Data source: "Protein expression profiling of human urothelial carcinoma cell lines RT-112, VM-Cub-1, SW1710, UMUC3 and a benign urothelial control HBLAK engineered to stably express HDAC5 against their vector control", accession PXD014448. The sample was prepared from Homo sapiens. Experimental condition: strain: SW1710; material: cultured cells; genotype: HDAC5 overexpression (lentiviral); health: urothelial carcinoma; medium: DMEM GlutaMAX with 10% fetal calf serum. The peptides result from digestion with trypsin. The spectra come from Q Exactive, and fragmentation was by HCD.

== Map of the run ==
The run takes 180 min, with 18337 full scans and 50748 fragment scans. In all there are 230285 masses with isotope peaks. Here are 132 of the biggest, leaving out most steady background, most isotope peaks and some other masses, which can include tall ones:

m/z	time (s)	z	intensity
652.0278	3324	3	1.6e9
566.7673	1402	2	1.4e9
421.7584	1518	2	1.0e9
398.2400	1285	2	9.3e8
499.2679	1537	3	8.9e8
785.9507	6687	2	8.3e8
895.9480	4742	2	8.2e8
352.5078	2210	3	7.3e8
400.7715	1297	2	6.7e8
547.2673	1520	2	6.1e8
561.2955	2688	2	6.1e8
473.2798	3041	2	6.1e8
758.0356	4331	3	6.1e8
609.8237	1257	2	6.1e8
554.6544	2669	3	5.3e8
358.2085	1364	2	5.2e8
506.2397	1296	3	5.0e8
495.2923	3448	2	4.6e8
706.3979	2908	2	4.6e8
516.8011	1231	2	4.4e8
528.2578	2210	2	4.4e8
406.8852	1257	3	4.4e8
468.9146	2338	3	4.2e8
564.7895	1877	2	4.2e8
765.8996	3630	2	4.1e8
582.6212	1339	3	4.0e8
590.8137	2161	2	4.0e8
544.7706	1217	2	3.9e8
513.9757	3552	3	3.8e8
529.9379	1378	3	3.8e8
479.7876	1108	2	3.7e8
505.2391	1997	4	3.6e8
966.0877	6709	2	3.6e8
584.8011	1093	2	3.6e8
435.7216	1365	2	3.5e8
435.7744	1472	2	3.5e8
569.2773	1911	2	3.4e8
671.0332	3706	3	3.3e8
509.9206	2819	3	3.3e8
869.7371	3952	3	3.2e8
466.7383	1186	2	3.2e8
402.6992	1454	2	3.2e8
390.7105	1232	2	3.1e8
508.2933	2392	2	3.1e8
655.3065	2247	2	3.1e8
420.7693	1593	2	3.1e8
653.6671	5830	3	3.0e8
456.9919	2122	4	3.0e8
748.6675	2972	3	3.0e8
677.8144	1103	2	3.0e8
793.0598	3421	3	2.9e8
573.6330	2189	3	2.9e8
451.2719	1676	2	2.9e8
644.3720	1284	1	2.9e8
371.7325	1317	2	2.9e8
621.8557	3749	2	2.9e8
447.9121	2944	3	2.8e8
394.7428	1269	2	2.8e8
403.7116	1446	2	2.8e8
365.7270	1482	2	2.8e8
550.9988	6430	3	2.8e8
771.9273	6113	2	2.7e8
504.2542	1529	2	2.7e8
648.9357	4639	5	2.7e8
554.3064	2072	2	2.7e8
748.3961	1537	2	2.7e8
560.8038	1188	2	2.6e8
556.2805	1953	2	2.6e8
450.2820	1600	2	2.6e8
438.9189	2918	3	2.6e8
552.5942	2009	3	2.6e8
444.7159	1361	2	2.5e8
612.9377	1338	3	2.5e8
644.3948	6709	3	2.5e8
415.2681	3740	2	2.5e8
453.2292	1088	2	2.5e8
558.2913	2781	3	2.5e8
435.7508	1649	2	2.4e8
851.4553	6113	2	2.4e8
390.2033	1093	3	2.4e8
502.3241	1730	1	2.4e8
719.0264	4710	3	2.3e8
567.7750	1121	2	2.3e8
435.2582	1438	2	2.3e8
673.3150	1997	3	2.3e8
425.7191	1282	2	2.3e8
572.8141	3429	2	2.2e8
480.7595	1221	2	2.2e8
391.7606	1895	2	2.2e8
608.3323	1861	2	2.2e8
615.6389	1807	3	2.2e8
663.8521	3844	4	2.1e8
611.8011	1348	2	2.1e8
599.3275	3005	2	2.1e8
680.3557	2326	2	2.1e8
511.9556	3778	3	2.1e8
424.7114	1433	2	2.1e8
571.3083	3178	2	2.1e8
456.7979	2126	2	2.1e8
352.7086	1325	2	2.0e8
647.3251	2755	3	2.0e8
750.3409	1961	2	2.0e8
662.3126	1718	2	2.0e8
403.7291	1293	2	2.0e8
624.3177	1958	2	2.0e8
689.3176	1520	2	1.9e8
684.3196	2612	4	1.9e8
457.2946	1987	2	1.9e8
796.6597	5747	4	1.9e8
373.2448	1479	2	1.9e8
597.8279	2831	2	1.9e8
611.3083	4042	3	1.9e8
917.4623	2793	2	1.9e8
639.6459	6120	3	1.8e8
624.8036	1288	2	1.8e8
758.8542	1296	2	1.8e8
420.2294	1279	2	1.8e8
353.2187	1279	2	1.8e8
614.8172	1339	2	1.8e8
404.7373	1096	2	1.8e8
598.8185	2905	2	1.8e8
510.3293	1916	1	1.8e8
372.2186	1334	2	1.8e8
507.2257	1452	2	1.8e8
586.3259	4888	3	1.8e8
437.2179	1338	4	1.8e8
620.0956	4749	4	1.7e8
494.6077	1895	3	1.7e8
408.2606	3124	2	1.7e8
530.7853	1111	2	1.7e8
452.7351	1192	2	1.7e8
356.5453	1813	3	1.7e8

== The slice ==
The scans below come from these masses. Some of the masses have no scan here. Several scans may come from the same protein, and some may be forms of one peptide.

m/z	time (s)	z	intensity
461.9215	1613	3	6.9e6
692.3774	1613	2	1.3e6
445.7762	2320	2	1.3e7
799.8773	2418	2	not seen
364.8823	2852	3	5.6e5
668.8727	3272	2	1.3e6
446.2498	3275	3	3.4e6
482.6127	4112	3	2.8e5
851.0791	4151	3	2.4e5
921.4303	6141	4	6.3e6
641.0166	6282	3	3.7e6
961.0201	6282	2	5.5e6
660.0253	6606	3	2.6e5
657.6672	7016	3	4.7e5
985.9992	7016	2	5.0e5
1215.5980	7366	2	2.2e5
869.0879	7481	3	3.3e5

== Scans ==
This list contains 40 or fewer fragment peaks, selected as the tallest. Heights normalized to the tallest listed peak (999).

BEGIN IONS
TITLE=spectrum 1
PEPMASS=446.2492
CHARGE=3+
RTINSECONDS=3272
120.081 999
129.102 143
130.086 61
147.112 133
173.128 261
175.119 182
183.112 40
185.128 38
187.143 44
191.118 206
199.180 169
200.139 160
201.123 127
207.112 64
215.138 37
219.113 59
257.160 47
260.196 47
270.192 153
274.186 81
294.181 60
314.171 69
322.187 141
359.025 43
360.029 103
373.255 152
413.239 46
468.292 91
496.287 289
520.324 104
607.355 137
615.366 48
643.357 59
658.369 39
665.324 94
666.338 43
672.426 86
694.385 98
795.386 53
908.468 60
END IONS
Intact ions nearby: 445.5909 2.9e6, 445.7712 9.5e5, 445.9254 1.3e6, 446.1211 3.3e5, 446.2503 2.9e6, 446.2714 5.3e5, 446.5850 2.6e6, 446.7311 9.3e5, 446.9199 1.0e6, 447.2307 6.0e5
Suggested sequence: RIPEFSSFVVR (0.99)
Source protein: Aspartate--tRNA ligase, mitochondrial (DARS2, Q6PI48)
Interpreted peaks:
m/z 120.081: Imm-F
m/z 496.287: b4
m/z 175.119: y1
m/z 270.192: b2
m/z 373.255: y3
m/z 607.355: y5
m/z 520.324: y4
m/z 694.385: y6
m/z 468.292: a4
m/z 274.186: y2
m/z 643.357: b5
m/z 257.160: y2-NH3

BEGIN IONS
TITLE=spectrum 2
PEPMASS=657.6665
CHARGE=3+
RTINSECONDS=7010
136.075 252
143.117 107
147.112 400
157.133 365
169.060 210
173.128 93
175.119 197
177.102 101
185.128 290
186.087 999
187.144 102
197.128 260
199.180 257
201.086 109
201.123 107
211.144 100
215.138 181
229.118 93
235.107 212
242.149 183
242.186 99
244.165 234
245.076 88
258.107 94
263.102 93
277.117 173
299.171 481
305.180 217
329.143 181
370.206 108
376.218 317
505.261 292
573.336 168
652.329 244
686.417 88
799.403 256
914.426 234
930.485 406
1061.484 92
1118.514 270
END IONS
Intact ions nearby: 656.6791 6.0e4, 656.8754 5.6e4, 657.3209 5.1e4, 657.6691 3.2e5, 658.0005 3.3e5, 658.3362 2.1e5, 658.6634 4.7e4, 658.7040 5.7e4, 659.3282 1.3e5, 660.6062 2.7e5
Suggested sequence: GQLLAEQLGFDFFEASAK (0.99)
Source protein: Ras-related protein Rab-3B (RAB3B, P20337)
Interpreted peaks:
m/z 186.087: b2
m/z 299.171: b3
m/z 147.112: y1
m/z 157.133: internal LA-CO
m/z 376.218: y4
m/z 505.261: y5
m/z 185.128: internal LA
m/z 1118.514: y10
m/z 799.403: y7
m/z 652.329: y6
m/z 914.426: y8
m/z 305.180: y3
m/z 235.107: internal FD-CO
m/z 169.060: b2-NH3
m/z 242.149: internal QL
m/z 329.143: internal AEQ
m/z 277.117: internal FE
m/z 201.086: internal AE
m/z 201.123: y2-NH3
m/z 258.107: internal EQ
m/z 263.102: internal FD
m/z 1061.484: y9

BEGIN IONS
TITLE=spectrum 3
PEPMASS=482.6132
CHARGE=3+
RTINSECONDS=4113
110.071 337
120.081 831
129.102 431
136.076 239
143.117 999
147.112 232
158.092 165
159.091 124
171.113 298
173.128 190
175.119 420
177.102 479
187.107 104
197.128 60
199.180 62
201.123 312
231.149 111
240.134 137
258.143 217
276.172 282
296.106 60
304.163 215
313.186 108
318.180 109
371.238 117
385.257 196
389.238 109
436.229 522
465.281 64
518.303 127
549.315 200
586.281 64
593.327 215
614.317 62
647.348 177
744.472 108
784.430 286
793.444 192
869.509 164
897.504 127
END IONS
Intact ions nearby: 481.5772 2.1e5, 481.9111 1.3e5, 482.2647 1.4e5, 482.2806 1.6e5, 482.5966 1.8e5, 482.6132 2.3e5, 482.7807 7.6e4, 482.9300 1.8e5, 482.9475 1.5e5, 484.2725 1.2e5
Suggested sequence: [Carbamidomethyl]-IRGETLGLIGFGR (0.70)
Source protein: C-terminal-binding protein 2 (CTBP2, P56545), if the peptide is right
Interpreted peaks:
m/z 143.117: a1
m/z 120.081: Imm-F
m/z 436.229: y4
m/z 175.119: y1
m/z 171.113: b1
m/z 784.430: b7
m/z 549.315: y5
m/z 158.092: y1-NH3
m/z 318.180: internal IGF

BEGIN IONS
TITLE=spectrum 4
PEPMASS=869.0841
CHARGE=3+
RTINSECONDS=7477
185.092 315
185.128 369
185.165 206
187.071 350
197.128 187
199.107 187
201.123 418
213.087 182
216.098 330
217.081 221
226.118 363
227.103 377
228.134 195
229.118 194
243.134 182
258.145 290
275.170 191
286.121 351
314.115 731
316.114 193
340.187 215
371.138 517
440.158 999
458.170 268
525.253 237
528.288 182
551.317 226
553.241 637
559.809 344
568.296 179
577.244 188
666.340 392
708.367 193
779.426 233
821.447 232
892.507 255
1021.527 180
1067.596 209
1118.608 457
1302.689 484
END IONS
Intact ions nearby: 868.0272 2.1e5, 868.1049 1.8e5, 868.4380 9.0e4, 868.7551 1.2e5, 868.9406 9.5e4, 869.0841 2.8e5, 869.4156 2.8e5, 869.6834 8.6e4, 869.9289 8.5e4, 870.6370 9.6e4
Suggested sequence: unassigned

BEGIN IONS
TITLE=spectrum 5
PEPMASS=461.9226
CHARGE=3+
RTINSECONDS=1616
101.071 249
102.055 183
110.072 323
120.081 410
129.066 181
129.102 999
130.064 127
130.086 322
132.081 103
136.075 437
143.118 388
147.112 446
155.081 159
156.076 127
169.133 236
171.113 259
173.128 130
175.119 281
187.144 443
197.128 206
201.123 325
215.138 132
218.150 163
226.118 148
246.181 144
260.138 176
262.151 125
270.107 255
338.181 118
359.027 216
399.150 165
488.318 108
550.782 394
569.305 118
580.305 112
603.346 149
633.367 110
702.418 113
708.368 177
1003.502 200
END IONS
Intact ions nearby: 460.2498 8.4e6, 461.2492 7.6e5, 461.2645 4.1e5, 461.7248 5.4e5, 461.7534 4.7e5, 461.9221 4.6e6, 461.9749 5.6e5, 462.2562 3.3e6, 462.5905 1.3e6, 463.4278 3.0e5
Suggested sequence: LGLPGDEVDNKVK (0.99)
Source protein: DNA-dependent protein kinase catalytic subunit (PRKDC, P78527)
Interpreted peaks:
m/z 129.102: y1-H2O
m/z 147.112: y1
m/z 550.782: y10 2+
m/z 143.118: a2
m/z 130.086: y1-NH3
m/z 171.113: b2
m/z 270.107: internal PGD
m/z 1003.502: y9
m/z 102.055: Imm-E
m/z 399.150: internal PGDE
m/z 603.346: y5
m/z 246.181: y2
m/z 702.418: y6
m/z 488.318: y4

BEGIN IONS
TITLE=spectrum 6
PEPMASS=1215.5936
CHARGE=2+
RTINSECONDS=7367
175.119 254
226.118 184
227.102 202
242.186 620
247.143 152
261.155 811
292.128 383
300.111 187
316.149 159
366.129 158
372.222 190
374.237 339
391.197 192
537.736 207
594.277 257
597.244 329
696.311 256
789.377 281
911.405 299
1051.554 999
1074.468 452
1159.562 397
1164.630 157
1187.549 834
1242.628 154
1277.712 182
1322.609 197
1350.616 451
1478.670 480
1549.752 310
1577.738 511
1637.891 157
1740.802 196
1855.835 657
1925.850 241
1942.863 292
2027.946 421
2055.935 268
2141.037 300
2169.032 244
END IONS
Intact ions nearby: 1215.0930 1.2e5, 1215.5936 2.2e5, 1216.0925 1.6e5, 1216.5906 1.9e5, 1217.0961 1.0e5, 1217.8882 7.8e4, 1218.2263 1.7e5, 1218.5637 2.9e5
Suggested sequence: NVVFIDM[Oxidation]GHSAYQVLVC[Carbamidomethyl]AFNK as its M+2 isotope (0.60)
Source protein: Heat shock 70 kDa protein 4L (HSPA4L, O95757), if the peptide is right
Interpreted peaks:
m/z 1187.549: b11
m/z 261.155: y2
m/z 1855.835: y16
m/z 1577.738: b14
m/z 1478.670: b13
m/z 1350.616: b12
m/z 1159.562: a11
m/z 1549.752: a14
m/z 789.377: b14 2+
m/z 594.277: b11 2+
m/z 1322.609: a12
m/z 1740.802: y15
m/z 391.197: y3-NH3

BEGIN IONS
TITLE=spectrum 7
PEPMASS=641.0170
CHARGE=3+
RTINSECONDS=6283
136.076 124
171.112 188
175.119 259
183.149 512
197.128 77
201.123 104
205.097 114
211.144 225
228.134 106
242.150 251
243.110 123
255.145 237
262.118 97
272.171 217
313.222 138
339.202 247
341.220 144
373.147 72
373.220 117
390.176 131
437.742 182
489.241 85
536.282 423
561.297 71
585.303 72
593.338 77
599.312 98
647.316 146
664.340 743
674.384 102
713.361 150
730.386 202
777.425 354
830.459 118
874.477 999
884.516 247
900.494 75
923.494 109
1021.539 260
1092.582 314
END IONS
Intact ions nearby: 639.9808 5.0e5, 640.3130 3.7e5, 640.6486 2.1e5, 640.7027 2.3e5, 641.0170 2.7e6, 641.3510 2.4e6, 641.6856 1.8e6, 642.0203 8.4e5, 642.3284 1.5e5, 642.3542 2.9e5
Suggested sequence: LGAVFNQVAFPLQYTPR (0.99)
Source protein: Splicing factor 3B subunit 3 (SF3B3, Q15393)
Interpreted peaks:
m/z 874.477: y7
m/z 664.340: y5
m/z 183.149: internal PL-CO
m/z 536.282: y4
m/z 777.425: y6
m/z 1092.582: y9
m/z 1021.539: y8
m/z 175.119: y1
m/z 242.150: b3
m/z 339.202: internal PLQ
m/z 255.145: y2-NH3
m/z 211.144: internal PL
m/z 272.171: y2
m/z 730.386: b7
m/z 171.112: b2
m/z 437.742: y7 2+
m/z 713.361: b7-NH3
m/z 647.316: y5-NH3
m/z 341.220: b4
m/z 313.222: a4
m/z 390.176: internal FNQ
m/z 136.076: Imm-Y
m/z 243.110: internal NQ
m/z 373.220: y3
m/z 228.134: internal QV
m/z 262.118: internal FN
m/z 489.241: internal VFNQ
m/z 900.494: b9
m/z 585.303: b6-NH3

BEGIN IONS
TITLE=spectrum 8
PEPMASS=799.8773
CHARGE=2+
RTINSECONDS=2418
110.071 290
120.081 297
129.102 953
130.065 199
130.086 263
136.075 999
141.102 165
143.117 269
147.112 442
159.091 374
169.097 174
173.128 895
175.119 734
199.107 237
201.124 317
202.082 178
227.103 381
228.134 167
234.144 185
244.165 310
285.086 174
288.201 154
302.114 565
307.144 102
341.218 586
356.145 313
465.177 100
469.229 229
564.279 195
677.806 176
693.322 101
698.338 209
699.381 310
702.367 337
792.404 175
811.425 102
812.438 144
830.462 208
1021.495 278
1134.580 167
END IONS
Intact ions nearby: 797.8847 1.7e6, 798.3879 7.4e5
Suggested sequence: WDYLTQVEKEC[Carbamidomethyl]K (0.99)
Source protein: Calcyclin-binding protein (CACYBP, Q9HB71)
Interpreted peaks:
m/z 136.075: Imm-Y
m/z 129.102: y1-H2O
m/z 302.114: b2
m/z 147.112: y1
m/z 159.091: Imm-W
m/z 1021.495: y8
m/z 130.086: y1-NH3
m/z 564.279: y4
m/z 1134.580: y9
m/z 307.144: y2
m/z 693.322: y5
m/z 465.177: b3

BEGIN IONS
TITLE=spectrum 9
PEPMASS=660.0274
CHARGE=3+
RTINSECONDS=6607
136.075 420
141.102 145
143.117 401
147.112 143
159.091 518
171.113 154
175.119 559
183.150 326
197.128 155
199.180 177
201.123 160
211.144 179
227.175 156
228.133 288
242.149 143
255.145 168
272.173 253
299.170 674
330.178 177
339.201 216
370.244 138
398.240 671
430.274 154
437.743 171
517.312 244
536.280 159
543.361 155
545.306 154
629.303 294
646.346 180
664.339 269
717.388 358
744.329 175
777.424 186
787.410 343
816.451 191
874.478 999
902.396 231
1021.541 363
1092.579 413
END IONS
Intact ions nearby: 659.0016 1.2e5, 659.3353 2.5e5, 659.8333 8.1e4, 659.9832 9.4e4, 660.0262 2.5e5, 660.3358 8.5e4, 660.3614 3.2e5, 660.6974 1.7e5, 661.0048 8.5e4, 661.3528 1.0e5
Compared with scan 7, this peptide measures about 57.03 Da heavier. Recurring here: that scan's y2, y4, y5, y6, y7, y7 2+, y8 and y9. Shifted by that mass: that scan's b7 to 787.410.
Suggested sequence: [Carbamidomethyl]-LGAVFNQVAFPLQYTPR (0.90)
Source protein: Splicing factor 3B subunit 3 (SF3B3, Q15393)
Interpreted peaks:
m/z 874.478: y7
m/z 299.170: b3
m/z 398.240: b4
m/z 175.119: y1
m/z 136.075: Imm-Y
m/z 1092.579: y9
m/z 143.117: a1
m/z 1021.541: y8
m/z 717.388: y12 2+
m/z 787.410: b7
m/z 183.150: internal PL-CO
m/z 228.133: b2
m/z 664.339: y5
m/z 272.173: y2
m/z 517.312: a5
m/z 339.201: internal PLQ
m/z 777.424: y6
m/z 211.144: internal PL
m/z 437.743: y7 2+
m/z 255.145: y2-NH3
m/z 536.280: y4
m/z 171.113: b1
m/z 545.306: b5
m/z 242.149: internal LQ
m/z 370.244: a4

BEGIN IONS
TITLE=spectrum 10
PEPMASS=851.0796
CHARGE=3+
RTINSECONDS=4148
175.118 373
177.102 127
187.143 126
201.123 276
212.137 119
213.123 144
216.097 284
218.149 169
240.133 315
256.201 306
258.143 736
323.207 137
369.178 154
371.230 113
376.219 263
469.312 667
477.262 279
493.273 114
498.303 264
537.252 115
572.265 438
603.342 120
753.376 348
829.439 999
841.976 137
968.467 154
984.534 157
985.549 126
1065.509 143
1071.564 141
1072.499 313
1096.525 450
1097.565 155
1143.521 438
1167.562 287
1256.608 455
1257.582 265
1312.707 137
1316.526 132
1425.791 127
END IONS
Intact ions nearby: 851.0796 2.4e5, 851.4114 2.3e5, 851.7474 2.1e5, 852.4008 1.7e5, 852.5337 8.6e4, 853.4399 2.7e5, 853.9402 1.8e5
Suggested sequence: [Carbamidomethyl]-LSELDDRADALQAGASQFETSAAK (0.35)
Source protein: Vesicle-associated membrane protein 2 (VAMP2, P63027) (or a close relative), if the peptide is right
Interpreted peaks:
m/z 258.143: b2
m/z 1256.608: b11
m/z 1096.525: y11
m/z 1143.521: b10
m/z 572.265: b10 2+
m/z 753.376: y7
m/z 240.133: b2-H2O
m/z 1072.499: b9
m/z 1167.562: y12
m/z 216.097: internal SQ
m/z 477.262: y5
m/z 201.123: y2-NH3
m/z 376.219: y4
m/z 218.149: y2
m/z 968.467: y9
m/z 369.178: b3-H2O

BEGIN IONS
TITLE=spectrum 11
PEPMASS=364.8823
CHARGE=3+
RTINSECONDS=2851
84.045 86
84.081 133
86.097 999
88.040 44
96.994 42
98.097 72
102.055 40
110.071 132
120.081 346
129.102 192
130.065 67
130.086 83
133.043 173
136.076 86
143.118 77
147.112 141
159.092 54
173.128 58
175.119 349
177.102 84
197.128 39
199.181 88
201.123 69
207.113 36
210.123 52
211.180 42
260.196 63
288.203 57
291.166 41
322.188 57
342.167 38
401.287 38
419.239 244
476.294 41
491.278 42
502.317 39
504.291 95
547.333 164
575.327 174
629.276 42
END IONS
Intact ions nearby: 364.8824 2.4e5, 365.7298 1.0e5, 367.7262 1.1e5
Suggested sequence: RLSFAVPFR (0.99)
Source protein: DNA-dependent protein kinase catalytic subunit (PRKDC, P78527)
Interpreted peaks:
m/z 86.097: Imm-L/I
m/z 175.119: y1
m/z 120.081: Imm-F
m/z 419.239: y3
m/z 575.327: b5
m/z 547.333: a5
m/z 504.291: b4
m/z 201.123: internal LS
m/z 173.128: internal LS-CO
m/z 322.188: y2
m/z 210.123: y3 2+
m/z 476.294: a4
m/z 197.128: internal VP

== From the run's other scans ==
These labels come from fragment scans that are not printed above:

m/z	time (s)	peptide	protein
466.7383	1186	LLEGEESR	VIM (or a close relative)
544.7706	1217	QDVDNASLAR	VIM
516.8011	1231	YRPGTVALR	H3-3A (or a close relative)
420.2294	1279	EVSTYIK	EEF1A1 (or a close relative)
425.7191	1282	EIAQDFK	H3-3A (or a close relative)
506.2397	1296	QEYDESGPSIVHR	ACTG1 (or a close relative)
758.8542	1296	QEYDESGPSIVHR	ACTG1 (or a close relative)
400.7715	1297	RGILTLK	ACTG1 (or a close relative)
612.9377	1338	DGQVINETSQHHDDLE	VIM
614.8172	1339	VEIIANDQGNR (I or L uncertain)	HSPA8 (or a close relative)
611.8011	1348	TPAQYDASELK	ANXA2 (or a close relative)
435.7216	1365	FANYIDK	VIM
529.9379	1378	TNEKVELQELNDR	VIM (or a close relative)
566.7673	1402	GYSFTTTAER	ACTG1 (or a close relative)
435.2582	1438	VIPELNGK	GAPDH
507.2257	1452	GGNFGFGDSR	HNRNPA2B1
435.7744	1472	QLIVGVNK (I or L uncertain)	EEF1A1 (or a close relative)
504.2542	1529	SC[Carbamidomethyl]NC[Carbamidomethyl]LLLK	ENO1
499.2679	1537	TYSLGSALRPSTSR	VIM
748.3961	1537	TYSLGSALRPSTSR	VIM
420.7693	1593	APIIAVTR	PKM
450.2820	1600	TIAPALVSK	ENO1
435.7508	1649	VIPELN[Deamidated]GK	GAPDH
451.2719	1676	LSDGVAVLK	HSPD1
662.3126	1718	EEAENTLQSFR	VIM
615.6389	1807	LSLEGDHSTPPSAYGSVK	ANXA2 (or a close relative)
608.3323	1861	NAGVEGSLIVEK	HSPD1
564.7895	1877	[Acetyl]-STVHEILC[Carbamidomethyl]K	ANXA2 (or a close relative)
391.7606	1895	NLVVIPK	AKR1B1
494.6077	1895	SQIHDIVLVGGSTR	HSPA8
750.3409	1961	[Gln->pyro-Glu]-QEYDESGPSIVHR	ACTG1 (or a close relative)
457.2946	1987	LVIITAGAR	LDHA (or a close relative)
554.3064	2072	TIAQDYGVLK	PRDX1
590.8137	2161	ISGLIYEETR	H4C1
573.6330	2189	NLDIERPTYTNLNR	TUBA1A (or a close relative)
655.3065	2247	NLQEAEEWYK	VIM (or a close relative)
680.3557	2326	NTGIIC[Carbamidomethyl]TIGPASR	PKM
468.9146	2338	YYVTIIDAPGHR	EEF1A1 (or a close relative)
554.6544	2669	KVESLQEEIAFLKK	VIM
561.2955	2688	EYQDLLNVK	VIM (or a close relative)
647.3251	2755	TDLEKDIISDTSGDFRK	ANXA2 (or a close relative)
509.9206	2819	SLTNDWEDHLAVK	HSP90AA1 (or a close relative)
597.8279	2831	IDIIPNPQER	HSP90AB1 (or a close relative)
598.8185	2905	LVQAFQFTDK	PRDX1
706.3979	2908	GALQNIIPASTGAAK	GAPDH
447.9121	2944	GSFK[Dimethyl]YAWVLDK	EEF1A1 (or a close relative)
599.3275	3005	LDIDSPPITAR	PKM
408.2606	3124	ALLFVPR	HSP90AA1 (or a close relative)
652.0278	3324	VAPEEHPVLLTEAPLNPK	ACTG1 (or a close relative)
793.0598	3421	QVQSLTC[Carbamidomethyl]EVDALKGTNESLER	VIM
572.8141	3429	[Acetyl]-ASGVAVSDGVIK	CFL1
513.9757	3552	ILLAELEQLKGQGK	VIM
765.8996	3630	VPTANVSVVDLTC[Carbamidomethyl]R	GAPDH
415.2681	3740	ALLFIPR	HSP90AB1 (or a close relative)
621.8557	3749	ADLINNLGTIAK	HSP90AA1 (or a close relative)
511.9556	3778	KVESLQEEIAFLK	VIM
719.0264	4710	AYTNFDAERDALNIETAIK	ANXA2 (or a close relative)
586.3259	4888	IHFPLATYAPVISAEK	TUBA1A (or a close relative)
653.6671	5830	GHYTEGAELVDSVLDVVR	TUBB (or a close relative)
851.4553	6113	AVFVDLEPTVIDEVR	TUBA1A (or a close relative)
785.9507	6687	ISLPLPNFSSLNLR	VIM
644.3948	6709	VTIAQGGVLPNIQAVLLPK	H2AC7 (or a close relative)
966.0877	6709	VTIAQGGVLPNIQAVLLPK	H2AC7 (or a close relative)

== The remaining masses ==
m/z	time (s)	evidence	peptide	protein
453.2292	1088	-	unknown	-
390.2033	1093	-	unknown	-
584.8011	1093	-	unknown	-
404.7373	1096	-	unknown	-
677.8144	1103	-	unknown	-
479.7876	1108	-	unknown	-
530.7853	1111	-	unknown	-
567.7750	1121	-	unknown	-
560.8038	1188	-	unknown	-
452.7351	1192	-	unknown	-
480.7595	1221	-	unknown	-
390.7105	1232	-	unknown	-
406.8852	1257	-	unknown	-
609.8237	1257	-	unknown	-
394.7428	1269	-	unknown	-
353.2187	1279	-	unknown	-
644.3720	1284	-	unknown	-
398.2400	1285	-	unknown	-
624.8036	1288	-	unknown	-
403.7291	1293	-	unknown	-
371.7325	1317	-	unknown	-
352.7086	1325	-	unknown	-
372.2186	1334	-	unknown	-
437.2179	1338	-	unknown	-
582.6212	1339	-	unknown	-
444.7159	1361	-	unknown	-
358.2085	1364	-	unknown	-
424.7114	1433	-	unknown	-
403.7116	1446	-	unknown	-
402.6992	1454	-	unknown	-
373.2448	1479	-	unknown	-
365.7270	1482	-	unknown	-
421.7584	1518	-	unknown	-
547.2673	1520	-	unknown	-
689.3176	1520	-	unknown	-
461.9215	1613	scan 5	LGLPGDEVDNKVK	PRKDC
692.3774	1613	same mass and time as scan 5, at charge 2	LGLPGDEVDNKVK	PRKDC
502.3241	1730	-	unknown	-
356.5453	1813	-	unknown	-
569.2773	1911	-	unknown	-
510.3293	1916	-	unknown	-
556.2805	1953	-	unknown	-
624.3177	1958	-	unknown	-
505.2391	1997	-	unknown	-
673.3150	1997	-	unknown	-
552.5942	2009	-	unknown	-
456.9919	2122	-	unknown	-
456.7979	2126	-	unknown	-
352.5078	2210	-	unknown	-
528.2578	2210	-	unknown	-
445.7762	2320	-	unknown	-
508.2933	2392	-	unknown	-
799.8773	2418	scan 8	WDYLTQVEKEC[Carbamidomethyl]K	CACYBP
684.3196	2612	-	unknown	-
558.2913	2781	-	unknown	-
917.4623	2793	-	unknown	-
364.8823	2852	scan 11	RLSFAVPFR	PRKDC
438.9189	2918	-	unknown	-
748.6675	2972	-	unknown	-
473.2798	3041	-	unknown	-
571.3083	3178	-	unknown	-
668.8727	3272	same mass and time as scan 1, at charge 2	RIPEFSSFVVR	DARS2
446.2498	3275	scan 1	RIPEFSSFVVR	DARS2
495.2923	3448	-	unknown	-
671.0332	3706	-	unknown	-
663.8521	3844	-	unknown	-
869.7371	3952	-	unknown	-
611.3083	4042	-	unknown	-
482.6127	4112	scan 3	[Carbamidomethyl]-IRGETLGLIGFGR (uncertain)	CTBP2, if the peptide is right
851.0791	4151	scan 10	[Carbamidomethyl]-LSELDDRADALQAGASQFETSAAK (only a guess)	VAMP2 (or a close relative), if the peptide is right
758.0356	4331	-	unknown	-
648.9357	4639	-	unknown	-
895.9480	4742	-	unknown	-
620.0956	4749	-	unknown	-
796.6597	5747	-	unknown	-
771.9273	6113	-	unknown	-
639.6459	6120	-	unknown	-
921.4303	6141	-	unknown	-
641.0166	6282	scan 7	LGAVFNQVAFPLQYTPR	SF3B3
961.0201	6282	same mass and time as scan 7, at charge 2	LGAVFNQVAFPLQYTPR	SF3B3
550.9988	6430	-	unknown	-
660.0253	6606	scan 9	[Carbamidomethyl]-LGAVFNQVAFPLQYTPR	SF3B3
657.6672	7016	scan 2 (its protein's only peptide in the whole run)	GQLLAEQLGFDFFEASAK	RAB3B (rests on one peptide)
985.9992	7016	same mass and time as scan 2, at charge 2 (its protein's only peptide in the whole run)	GQLLAEQLGFDFFEASAK	RAB3B (rests on one peptide)
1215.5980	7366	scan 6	NVVFIDM[Oxidation]GHSAYQVLVC[Carbamidomethyl]AFNK as its M+2 isotope (uncertain)	HSPA4L, if the peptide is right
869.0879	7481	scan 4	unknown	-

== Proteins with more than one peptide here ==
- Scans 5 and 11: 2 peptides of DNA-dependent protein kinase catalytic subunit (PRKDC, P78527). These scans cover residues 891-899 and 2705-2717 of its 4128 residues.